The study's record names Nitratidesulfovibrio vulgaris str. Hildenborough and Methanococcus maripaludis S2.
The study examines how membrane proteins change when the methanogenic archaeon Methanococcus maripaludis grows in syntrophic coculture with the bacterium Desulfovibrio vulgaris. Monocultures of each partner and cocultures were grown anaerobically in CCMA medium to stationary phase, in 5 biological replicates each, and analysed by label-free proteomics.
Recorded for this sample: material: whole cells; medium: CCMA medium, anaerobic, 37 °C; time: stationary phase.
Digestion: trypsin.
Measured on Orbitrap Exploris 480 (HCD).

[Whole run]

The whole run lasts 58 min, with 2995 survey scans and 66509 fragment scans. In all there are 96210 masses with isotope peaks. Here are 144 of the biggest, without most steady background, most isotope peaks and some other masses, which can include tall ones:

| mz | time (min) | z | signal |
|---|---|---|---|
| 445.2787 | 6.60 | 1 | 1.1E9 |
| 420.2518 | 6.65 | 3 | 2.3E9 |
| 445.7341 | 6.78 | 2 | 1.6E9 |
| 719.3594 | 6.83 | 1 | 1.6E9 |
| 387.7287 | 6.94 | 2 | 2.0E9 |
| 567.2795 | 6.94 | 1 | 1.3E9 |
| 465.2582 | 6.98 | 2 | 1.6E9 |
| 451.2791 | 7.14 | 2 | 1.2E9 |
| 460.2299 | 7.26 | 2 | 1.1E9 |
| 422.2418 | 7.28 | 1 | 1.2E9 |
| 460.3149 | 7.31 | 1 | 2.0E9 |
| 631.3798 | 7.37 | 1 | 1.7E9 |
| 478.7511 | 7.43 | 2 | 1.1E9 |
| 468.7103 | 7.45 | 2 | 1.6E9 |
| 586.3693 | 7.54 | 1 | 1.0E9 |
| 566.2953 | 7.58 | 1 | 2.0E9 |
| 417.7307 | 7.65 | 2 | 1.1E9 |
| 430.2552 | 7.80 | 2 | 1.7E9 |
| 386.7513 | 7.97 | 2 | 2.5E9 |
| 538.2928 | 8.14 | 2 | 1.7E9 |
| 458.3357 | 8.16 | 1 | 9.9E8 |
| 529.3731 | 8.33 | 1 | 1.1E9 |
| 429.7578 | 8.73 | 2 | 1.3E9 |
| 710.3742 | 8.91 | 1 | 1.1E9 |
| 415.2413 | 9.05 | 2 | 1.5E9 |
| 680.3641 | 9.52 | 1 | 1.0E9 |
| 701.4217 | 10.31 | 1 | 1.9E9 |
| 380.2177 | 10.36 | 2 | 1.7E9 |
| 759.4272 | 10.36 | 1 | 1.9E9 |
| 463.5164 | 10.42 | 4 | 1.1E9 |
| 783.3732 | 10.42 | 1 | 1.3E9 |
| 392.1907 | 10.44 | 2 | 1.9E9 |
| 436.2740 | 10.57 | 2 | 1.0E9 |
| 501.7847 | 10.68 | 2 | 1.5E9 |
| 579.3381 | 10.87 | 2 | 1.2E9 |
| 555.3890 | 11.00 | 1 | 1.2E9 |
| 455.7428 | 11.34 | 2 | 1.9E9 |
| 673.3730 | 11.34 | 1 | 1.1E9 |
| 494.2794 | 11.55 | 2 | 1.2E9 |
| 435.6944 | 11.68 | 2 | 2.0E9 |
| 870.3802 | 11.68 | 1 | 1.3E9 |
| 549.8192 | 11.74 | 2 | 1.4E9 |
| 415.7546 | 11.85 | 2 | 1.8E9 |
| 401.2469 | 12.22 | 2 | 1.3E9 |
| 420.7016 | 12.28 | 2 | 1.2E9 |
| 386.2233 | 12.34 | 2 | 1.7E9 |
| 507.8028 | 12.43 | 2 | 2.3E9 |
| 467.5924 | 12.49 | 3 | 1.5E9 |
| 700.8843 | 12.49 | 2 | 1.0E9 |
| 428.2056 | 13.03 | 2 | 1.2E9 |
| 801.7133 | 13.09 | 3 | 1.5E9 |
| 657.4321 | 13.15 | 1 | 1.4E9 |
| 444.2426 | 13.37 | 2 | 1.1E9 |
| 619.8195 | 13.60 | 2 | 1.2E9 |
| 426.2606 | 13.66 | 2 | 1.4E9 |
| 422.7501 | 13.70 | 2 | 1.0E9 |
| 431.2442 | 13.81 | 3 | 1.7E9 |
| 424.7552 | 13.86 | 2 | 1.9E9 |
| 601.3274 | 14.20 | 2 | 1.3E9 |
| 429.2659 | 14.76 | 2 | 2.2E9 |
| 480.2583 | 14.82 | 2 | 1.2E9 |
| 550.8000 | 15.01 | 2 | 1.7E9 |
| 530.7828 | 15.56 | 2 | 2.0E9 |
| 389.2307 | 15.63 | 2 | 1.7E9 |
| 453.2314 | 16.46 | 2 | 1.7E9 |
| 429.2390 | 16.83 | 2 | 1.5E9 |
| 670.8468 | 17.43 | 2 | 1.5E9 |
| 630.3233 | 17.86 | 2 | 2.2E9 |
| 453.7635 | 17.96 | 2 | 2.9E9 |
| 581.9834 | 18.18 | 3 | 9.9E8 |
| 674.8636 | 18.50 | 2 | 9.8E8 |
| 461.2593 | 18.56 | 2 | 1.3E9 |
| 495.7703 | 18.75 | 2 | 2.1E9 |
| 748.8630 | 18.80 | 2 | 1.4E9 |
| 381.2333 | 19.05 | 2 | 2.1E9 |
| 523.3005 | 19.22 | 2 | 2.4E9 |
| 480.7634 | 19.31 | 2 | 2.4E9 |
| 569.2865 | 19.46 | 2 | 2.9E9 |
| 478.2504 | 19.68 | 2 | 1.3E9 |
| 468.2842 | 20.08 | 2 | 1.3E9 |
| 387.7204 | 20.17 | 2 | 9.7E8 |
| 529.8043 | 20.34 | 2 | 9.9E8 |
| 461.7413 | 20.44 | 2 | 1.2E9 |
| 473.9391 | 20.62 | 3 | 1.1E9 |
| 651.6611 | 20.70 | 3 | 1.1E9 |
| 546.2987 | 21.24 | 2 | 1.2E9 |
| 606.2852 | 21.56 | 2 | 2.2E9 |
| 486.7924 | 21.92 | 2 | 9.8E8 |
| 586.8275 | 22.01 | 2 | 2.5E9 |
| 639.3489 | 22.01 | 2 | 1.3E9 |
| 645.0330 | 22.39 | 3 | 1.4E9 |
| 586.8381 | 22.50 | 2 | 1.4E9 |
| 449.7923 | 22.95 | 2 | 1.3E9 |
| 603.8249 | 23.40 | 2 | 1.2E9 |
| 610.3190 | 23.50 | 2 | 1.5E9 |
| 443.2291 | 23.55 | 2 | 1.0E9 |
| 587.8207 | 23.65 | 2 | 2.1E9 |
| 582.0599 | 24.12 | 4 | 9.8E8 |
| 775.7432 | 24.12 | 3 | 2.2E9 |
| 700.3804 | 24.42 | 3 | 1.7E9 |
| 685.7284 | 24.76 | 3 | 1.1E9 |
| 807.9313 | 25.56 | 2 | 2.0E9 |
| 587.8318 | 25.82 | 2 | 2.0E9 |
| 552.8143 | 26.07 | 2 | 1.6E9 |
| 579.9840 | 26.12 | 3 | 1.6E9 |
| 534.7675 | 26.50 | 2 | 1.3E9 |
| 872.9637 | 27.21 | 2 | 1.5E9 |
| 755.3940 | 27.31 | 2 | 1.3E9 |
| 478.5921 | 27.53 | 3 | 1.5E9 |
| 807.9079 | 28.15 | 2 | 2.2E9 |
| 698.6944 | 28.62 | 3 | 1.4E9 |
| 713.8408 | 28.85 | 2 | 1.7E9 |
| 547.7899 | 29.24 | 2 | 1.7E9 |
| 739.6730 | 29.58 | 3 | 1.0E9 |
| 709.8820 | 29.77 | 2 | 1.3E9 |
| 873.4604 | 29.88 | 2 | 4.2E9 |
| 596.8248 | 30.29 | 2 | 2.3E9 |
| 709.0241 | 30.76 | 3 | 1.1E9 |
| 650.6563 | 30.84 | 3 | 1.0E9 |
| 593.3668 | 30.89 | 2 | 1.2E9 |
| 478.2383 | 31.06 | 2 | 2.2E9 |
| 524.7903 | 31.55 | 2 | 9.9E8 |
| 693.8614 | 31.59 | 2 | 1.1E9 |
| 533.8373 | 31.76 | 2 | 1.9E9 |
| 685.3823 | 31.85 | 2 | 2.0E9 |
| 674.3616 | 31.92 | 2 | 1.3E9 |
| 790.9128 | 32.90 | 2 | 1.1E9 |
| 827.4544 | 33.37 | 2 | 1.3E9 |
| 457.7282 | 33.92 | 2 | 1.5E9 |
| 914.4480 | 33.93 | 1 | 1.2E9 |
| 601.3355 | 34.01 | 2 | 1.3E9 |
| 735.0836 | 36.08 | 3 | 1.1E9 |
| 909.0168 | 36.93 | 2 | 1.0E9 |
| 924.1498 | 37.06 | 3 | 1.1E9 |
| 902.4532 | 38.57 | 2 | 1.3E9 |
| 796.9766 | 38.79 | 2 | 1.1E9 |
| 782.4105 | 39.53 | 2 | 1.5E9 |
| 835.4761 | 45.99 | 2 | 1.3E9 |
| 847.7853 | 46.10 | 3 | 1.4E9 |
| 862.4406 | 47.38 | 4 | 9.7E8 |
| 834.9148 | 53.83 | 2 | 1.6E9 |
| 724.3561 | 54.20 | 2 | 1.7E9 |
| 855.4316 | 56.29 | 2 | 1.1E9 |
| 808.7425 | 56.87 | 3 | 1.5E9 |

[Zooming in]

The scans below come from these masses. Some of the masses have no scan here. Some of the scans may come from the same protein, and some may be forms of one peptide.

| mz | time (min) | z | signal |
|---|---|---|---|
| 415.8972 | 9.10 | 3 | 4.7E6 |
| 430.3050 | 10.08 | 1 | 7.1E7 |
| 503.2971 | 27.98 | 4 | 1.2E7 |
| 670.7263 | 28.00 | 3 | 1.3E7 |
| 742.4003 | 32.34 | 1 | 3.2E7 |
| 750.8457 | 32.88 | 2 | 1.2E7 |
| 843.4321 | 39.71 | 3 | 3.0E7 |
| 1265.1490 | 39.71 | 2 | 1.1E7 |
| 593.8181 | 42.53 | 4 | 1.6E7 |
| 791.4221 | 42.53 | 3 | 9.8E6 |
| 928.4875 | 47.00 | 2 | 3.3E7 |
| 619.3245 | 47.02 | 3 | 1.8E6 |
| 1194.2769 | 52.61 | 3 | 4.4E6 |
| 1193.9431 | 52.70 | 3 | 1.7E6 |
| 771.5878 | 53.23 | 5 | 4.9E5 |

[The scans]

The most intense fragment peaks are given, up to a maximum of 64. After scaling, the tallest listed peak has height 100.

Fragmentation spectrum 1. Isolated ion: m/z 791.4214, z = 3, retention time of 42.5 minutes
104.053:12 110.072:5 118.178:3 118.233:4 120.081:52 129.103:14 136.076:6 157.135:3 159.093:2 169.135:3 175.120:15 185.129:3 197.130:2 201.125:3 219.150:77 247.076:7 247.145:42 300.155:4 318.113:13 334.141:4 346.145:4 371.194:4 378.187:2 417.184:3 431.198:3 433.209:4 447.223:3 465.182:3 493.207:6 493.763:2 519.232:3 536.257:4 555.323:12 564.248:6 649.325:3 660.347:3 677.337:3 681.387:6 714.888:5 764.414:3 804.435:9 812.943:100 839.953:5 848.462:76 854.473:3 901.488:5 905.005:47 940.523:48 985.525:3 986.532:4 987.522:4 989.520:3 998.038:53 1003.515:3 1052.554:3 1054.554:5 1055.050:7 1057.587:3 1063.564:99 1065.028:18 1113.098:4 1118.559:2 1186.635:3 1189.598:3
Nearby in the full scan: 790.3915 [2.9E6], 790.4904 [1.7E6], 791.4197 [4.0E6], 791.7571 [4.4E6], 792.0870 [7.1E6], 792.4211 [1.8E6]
Assigned peaks:
mz,ion
175.120,y1 +R
854.473,y7
555.323,y9++ +RV
714.888,y12++ +FGD
764.414,y13++ +V
812.943,y14++ +P
848.462,y15++ +A
905.005,y16++ +L
940.523,y17++ +A
998.038,y18++ +D
1063.564,y19++ +M
1113.098,y20++ +V
247.145,b2 +FV
378.187,b3 +M
564.248,b5 +DA
677.337,b6 +L
804.435,y14-NH3++
839.953,y15-NH3++
989.520,y18-NH3++
1054.554,y19-H2O++
1055.050,y19-NH3++
219.150,a2
536.257,a5
157.135,internal AL-CO
169.135,internal PV-CO
185.129,internal AL
197.130,internal PV
201.125,internal TV
247.076,internal MD
300.155,internal DAL
318.113,internal MDA
346.145,internal VMD
371.194,internal DALA
417.184,internal VMDA
431.198,internal MDAL
104.053,Imm-M
110.072,Imm-H
120.081,Imm-F
159.093,Imm-W
Candidate sequences:
1) FVMDALAPVFGDRVWTVVGHR (prob. 99%)

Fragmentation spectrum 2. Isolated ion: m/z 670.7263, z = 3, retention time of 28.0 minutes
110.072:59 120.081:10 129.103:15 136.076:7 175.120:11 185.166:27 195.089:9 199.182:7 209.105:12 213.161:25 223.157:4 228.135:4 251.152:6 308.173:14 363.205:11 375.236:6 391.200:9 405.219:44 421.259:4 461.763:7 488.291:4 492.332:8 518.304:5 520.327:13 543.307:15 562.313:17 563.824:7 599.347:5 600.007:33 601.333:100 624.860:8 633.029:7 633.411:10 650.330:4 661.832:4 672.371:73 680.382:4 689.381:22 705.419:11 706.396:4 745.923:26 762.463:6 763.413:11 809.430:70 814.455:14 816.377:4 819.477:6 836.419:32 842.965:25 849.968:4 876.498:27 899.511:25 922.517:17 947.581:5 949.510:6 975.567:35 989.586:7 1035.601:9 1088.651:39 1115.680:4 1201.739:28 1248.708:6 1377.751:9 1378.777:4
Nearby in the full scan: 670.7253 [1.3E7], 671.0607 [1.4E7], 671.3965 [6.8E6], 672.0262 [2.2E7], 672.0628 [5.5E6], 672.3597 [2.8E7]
Assigned peaks:
mz,ion
175.120,y1 +R
375.236,y3 +TV
601.333,y5 +PE
672.371,y6 +A
809.430,y7 +H
405.219,y7++
922.517,y8 +I
461.763,y8++
1035.601,y9 +L
518.304,y9++
1248.708,y12 +GGV
624.860,y12++
1377.751,y13 +E
689.381,y13++
745.923,y14++ +I
814.455,y15++ +H
842.965,y16++ +G
562.313,y16+++
899.511,y17++ +I
600.007,y17+++
633.029,y18+++ +V
213.161,b2 +LV
520.327,b5 +IGH
633.411,b6 +I
819.477,b8 +EG
876.498,b9 +G
975.567,b10 +V
488.291,b10++
1088.651,b11 +L
1201.739,b12 +I
705.419,b14++ +HA
680.382,y13-H2O++
185.166,a2
492.332,a5
195.089,internal GH
209.105,internal HA
223.157,internal HI-CO
251.152,internal HI
308.173,internal IGH
421.259,internal IGHI
110.072,Imm-H
Candidate sequences:
1) LVIGHIEGGVLIHAPETVR (prob. 99%)

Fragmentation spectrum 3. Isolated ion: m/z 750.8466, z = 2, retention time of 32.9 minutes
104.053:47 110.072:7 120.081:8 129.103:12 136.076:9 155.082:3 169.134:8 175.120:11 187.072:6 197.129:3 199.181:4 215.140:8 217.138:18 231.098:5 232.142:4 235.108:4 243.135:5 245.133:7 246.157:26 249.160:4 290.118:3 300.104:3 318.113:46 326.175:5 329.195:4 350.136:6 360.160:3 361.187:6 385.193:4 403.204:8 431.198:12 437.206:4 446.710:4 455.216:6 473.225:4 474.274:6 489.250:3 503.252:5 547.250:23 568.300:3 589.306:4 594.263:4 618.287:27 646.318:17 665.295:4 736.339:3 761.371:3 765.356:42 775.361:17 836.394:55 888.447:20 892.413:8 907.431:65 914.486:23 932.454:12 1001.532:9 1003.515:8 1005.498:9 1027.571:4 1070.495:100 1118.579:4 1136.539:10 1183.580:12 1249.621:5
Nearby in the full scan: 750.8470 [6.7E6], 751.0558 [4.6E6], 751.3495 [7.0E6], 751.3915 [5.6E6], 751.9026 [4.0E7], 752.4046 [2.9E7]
Assigned peaks:
mz,ion
175.120,y1 +R
246.157,y2 +A
361.187,y3 +D
547.250,y5 +GE
618.287,y6 +A
765.356,y7 +F
836.394,y8 +A
907.431,y9 +A
1070.495,y10 +Y
1183.580,y11 +I
187.072,b2 +AD
318.113,b3 +M
431.198,b4 +I
594.263,b5 +Y
665.295,b6 +A
736.339,b7 +A
300.104,b3-H2O
290.118,a3
403.204,a4
235.108,internal YA
360.160,internal DMI
104.053,Imm-M
120.081,Imm-F
136.076,Imm-Y
Candidate sequences:
1) ADMIYAAFAGEDAR (prob. 99%)
Another precursor seems to contribute: IMPGIHQNGGMIIIEGDIEGR, 3+, precursor 750.72. Ions: y2 232.142, b2 245.133, y6 646.318, y7 775.361, y8 888.447, y9 1001.532, b10 1005.498, b11 1136.539, b12 1249.621

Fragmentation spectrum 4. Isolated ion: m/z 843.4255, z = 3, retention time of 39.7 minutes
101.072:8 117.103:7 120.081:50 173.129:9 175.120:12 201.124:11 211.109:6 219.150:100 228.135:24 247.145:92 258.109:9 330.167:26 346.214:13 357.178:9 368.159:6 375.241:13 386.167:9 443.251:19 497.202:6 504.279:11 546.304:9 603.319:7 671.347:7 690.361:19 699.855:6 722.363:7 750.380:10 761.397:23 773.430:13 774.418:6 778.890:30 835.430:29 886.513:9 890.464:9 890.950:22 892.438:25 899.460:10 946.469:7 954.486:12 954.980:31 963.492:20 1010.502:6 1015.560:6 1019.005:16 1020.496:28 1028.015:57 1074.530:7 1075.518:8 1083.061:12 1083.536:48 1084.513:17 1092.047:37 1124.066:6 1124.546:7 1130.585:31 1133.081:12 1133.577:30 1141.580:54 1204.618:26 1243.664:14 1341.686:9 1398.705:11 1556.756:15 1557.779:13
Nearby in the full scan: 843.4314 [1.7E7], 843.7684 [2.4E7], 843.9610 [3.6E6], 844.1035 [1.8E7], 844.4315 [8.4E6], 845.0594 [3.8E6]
Assigned peaks:
mz,ion
175.120,y1 +R
375.241,y3 +SL
504.279,y4 +E
690.361,y5 +W
761.397,y6 +A
892.438,y7 +M
1020.496,y8 +Q
1133.577,y9 +L
1204.618,y10 +A
1341.686,y11 +H
671.347,y11++
1398.705,y12 +G
699.855,y12++
750.380,y13++ +T
1556.756,y14 +G
778.890,y14++
835.430,y15++ +L
899.460,y16++ +Q
963.492,y17++ +Q
1028.015,y18++ +E
1092.047,y19++ +Q
1141.580,y20++ +V
247.145,b2 +FV
346.214,b3 +V
603.319,b5 +QE
1130.585,b10
890.464,y16-H2O++
890.950,y16-NH3++
954.486,y17-H2O++
954.980,y17-NH3++
1019.005,y18-H2O++
1083.536,y19-NH3++
219.150,a2
228.135,internal VQ
258.109,internal QE
357.178,internal VQE
368.159,internal QEQ-H2O
386.167,internal QEQ
101.072,Imm-Q
120.081,Imm-F
Candidate sequences:
1) FVVQEQQLGTGHALQMAWESLR (prob. 90%)
Another precursor seems to contribute: SLELIDELNINGTVR, 2+, precursor 843.46. Ions: b2 201.124, b3 330.167, b4 443.251, y5 546.304, y7 773.430, y8 886.513, y9 1015.560, y11 1243.664

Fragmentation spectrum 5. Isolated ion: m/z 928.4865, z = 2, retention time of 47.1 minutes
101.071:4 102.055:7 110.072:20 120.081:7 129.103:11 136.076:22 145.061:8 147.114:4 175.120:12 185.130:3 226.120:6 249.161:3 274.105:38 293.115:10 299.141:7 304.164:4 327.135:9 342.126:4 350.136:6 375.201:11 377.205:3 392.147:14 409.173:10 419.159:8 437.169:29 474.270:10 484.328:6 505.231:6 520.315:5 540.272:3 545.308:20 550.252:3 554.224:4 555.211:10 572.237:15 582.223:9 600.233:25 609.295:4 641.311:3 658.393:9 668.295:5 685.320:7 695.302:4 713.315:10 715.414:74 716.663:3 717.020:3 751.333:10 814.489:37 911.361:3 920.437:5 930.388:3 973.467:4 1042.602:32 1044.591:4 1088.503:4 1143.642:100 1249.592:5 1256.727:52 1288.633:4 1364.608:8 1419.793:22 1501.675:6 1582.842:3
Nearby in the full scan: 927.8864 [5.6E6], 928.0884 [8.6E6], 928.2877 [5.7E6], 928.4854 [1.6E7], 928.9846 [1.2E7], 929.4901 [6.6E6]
Assigned peaks:
mz,ion
175.120,y1 +R
304.164,y2 +E
375.201,y3 +A
474.270,y4 +V
545.308,y5 +A
658.393,y6 +L
715.414,y7 +G
814.489,y8 +V
1042.602,y10 +DL
1143.642,y11 +T
1256.727,y12 +I
1419.793,y13 +Y
145.061,b2 +SG
274.105,b3 +E
437.169,b4 +Y
600.233,b5 +Y
713.315,b6 +I
419.159,b4-H2O
582.223,b5-H2O
695.302,b6-H2O
409.173,a4
572.237,a5
685.320,a6
185.130,internal LA
293.115,internal EY
299.141,internal YY-CO
327.135,internal YY
350.136,internal GEY
102.055,Imm-E
136.076,Imm-Y
Candidate sequences:
1) SGEYYITDLVGLAVAER (prob. 99%)

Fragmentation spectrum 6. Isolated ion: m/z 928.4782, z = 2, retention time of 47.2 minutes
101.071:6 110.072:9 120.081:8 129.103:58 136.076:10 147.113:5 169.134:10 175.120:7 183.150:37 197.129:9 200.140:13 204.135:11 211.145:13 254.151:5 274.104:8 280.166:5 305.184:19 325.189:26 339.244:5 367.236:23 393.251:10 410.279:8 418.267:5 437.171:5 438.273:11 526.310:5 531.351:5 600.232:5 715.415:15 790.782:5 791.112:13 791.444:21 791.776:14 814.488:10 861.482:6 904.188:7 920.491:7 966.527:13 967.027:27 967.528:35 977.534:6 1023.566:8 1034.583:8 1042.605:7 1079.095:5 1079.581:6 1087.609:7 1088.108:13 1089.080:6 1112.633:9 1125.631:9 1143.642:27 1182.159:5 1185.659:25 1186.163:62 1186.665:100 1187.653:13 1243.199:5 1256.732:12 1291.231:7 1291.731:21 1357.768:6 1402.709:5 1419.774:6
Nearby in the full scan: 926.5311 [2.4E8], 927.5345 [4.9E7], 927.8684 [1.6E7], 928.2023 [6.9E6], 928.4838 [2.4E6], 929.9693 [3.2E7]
The same precursor as scan 5 and at about the same time. Recurring here: scan 5's b5, y1, y7, y8, y10, y11, y12 and y13.
Assigned peaks:
mz,ion
175.120,y1 +R
715.415,y7
814.488,y8 +V
1042.605,y10 +DL
1143.642,y11 +T
1256.732,y12 +I
1419.774,y13 +Y
274.104,b3 +SGE
437.171,b4 +Y
600.232,b5 +Y
1125.631,y11-H2O
136.076,Imm-Y
Candidate sequences:
1) SGEYYITDLVGLAVAER (prob. 90%)

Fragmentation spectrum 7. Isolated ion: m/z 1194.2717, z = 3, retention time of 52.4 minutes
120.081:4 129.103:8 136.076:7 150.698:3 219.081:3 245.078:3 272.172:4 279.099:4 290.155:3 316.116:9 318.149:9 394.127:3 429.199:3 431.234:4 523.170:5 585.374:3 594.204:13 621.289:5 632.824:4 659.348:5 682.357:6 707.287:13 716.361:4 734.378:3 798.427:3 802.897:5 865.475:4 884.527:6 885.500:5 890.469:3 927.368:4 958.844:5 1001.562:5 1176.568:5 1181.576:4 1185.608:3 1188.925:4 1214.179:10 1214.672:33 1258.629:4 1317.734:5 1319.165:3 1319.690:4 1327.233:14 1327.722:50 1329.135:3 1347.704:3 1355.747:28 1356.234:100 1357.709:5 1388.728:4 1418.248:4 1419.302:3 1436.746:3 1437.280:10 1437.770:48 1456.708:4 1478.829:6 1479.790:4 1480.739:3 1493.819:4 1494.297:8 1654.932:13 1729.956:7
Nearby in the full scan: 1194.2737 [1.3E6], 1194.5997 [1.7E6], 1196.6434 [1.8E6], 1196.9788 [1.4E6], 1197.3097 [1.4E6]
Assigned peaks:
mz,ion
272.172,y2 +PR
585.374,y5 +SLL
884.527,y8 +AVE
1001.562,y18++
1214.672,y22++
1327.722,y24++ +PE
1356.234,y25++ +G
1437.770,y26++ +Y
1494.297,y27++ +L
279.099,b2 +DY
394.127,b3 +D
523.170,b4 +E
594.204,b5 +A
707.287,b6 +L
927.368,b8 +YG
1347.704,y25-NH3++
245.078,internal DE
316.116,internal DEA
318.149,internal YGP
429.199,internal DEAL
431.234,internal LYGP
136.076,Imm-Y
Candidate sequences:
1) DYDEALYGPEPSEIN[Deamidated]TGIYALRLDAVESLLPR (prob. 35%)
2) none of these (prob. 65%)

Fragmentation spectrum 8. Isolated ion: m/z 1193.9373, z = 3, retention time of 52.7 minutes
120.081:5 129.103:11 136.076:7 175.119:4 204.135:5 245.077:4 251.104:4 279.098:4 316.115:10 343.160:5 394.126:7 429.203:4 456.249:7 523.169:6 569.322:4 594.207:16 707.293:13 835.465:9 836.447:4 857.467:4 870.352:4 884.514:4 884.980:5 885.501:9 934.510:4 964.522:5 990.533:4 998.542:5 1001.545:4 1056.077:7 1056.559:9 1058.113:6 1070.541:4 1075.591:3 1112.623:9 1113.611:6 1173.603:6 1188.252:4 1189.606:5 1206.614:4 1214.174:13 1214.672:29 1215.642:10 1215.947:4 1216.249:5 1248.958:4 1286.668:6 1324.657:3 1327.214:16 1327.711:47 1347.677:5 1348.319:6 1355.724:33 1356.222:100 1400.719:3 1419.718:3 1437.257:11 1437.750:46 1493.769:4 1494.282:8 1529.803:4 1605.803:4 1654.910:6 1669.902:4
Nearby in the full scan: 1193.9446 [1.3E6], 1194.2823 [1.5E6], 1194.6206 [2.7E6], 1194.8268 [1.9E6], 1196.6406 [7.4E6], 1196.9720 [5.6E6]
Assigned peaks:
mz,ion
175.119,y1 +R
884.514,y8
1112.623,y10 +LD
1214.174,y22++
1327.214,y24++ +PE
1355.724,y25++ +G
1437.257,y26++ +Y
279.098,b2 +DY
394.126,b3 +D
523.169,b4 +E
594.207,b5 +A
707.293,b6 +L
870.352,b7 +Y
1113.611,y20-NH3++
251.104,a2
1188.252,p-NH3+++
316.115,internal DEA
136.076,Imm-Y
1214.672,y22++ isotope
1327.711,y24++ isotope
1356.222,y25++ isotope
Candidate sequences:
1) DYDEALYGPEPSEINTGIYALRLDAVESLLPR (prob. 90%)

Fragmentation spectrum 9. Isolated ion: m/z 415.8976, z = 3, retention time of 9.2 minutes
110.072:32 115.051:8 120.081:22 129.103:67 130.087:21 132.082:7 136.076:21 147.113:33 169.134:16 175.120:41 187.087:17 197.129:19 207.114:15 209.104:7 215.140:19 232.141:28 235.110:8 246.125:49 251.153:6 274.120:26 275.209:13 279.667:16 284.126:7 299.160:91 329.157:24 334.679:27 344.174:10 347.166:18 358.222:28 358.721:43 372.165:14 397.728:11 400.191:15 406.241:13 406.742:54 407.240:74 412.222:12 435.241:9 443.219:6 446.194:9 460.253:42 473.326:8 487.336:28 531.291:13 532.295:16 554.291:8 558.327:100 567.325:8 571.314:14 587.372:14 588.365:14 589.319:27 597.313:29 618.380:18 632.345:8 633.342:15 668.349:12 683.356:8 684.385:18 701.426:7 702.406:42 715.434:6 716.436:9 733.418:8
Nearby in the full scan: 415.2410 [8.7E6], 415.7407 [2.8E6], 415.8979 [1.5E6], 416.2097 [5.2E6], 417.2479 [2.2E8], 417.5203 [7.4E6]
Assigned peaks:
mz,ion
147.113,y1 +K
701.426,y7
446.194,b4
344.174,b7++ +VAA
129.103,y1-H2O
130.087,y1-NH3
684.385,y7-NH3
110.072,Imm-H
Candidate sequences:
1) HNGHVAAIVEAK (prob. 40%)
2) none of these (prob. 60%)

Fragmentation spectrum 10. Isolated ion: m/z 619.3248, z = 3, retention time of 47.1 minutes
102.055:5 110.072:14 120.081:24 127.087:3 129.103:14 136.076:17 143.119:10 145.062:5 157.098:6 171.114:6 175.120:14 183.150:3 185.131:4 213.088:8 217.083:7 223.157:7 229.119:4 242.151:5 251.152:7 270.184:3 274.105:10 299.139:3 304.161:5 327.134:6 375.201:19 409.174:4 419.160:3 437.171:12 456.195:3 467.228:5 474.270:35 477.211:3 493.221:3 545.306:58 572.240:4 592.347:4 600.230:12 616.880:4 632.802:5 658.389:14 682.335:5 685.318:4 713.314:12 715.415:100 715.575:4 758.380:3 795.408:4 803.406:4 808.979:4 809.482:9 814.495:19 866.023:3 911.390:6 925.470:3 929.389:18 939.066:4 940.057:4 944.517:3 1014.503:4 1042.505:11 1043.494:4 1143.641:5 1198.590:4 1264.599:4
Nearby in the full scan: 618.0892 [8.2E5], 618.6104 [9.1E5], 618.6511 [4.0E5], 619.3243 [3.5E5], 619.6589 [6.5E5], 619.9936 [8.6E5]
Same neutral mass as scan 5, in a different charge state and at about the same time. The peaks in common include scan 5's y1, y2, y3, y4, y5, y6, y7 and y11.
Assigned peaks:
mz,ion
175.120,y1 +R
304.161,y2 +E
375.201,y3 +A
474.270,y4 +V
545.306,y5 +A
658.389,y6 +L
715.415,y7 +G
1143.641,y11
145.062,b2 +SG
274.105,b3 +E
437.171,b4 +Y
600.230,b5 +Y
713.314,b6 +I
929.389,b8 +TD
419.160,b4-H2O
911.390,b8-H2O
409.174,a4
572.240,a5
685.318,a6
129.103,internal VG-CO
143.119,internal GL-CO
157.098,internal VG
171.114,internal GL
185.131,internal LA
217.083,internal TD
229.119,internal DL
242.151,internal GLA
270.184,internal LVG
299.139,internal YY-CO
327.134,internal YY
102.055,Imm-E
136.076,Imm-Y
Candidate sequences:
1) SGEYYITDLVGLAVAER (prob. 99%)

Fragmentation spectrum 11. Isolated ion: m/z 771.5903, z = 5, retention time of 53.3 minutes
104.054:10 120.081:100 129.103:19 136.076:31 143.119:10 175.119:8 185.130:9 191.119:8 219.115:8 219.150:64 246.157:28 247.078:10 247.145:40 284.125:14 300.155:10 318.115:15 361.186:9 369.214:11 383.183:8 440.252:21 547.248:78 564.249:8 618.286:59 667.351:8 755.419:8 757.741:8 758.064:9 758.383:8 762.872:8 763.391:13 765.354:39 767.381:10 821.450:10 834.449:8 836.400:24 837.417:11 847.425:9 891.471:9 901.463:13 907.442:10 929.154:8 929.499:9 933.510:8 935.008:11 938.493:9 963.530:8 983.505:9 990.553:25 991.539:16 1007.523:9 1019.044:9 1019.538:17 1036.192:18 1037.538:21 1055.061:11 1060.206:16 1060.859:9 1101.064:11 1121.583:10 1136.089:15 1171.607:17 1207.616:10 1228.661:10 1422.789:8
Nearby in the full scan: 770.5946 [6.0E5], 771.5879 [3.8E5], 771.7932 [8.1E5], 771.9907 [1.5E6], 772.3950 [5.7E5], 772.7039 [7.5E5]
Compared with scan 1, this peptide measures about 1481.67 Da heavier. Recurring here: scan 1's b2, b5 and y1.
Assigned peaks:
mz,ion
175.119,y1 +R
246.157,y2 +A
361.186,y3 +D
547.248,y5 +GE
618.286,y6 +A
765.354,y7 +F
383.183,y7++
836.400,y8 +A
907.442,y9 +A
1036.192,y28+++
247.145,b2 +FV
564.249,b5 +MDA
847.425,b23+++
219.150,a2
185.130,internal AL
191.119,internal AF-CO
219.115,internal AF
247.078,internal MD
300.155,internal DAL
318.115,internal MDA
104.054,Imm-M
120.081,Imm-F
136.076,Imm-Y
Candidate sequences:
1) FVMDALAPVFGDRVWTVVGHRADMIYAAFAGEDAR (prob. 90%)

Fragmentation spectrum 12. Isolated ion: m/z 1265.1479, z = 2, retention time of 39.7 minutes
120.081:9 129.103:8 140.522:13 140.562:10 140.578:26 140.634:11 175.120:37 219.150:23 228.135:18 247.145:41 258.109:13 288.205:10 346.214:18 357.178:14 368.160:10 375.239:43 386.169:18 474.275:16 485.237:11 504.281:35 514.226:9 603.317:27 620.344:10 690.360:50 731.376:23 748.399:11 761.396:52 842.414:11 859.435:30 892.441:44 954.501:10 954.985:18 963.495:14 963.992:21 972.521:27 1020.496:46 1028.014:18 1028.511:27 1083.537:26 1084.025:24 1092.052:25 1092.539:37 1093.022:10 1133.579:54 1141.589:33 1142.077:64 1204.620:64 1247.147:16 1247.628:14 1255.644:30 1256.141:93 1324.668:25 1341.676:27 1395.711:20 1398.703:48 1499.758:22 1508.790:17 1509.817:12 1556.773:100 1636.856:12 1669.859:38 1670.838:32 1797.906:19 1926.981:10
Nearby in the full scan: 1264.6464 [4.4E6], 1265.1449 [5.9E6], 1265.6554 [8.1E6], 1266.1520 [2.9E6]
Assigned peaks:
mz,ion
175.120,y1 +R
288.205,y2 +L
375.239,y3 +S
504.281,y4 +E
690.360,y5 +W
761.396,y6 +A
892.441,y7 +M
1020.496,y8 +Q
1133.579,y9 +L
1204.620,y10 +A
1341.676,y11 +H
1398.703,y12 +G
1499.758,y13 +T
1556.773,y14 +G
1669.859,y15 +L
1797.906,y16 +Q
963.495,y17++ +Q
1028.014,y18++ +E
1092.052,y19++ +Q
1141.589,y20++ +V
247.145,b2 +FV
346.214,b3 +V
474.275,b4 +Q
603.317,b5 +E
731.376,b6 +Q
859.435,b7 +Q
972.521,b8 +L
1324.668,b12
1395.711,b13 +A
1508.790,b14 +L
1636.856,b15 +Q
954.985,y17-NH3++
1083.537,y19-NH3++
842.414,b7-NH3
954.501,b8-H2O
219.150,a2
1255.644,p-H2O++
1256.141,p-NH3++
228.135,internal VQ
258.109,internal QE
357.178,internal VQE
368.160,internal QEQ-H2O
386.169,internal QEQ
485.237,internal VQEQ
514.226,internal QEQQ
120.081,Imm-F
963.992,y17++ isotope
1028.511,y18++ isotope
Candidate sequences:
1) FVVQEQQLGTGHALQMAWESLR selected as M+1 (prob. 99%)

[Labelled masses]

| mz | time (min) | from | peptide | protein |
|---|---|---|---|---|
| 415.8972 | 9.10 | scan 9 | HNGHVAAIVEAK (only a guess) | glmU, if the peptide is right |
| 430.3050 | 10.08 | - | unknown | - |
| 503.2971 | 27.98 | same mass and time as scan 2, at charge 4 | LVIGHIEGGVLIHAPETVR | glmU |
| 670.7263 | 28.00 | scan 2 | LVIGHIEGGVLIHAPETVR | glmU |
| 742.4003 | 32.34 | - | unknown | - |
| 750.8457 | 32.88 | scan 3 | ADMIYAAFAGEDAR | glmU |
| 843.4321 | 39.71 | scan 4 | FVVQEQQLGTGHALQMAWESLR | glmU |
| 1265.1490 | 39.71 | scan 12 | FVVQEQQLGTGHALQMAWESLR selected as M+1 | glmU |
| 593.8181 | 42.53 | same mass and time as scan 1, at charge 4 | FVMDALAPVFGDRVWTVVGHR | glmU |
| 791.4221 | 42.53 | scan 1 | FVMDALAPVFGDRVWTVVGHR | glmU |
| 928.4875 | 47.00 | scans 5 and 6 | SGEYYITDLVGLAVAER | glmU |
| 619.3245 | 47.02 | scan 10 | SGEYYITDLVGLAVAER | glmU |
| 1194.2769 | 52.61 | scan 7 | DYDEALYGPEPSEIN[Deamidated]TGIYALRLDAVESLLPR (only a guess) | glmU, if the peptide is right |
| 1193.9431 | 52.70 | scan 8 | DYDEALYGPEPSEINTGIYALRLDAVESLLPR | glmU |
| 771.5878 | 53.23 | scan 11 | FVMDALAPVFGDRVWTVVGHRADMIYAAFAGEDAR | glmU |

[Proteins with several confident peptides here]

- Scans 1, 2, 3, 4, 5, 6, 8, 10, 11 and 12: 7 peptides of Bifunctional protein GlmU (glmU, Q728D5, Nitratidesulfovibrio vulgaris). These scans cover residues 37-93, 158-189, 196-212 and 246-264 of its 455 residues. Scans 7 and 9 may belong here too.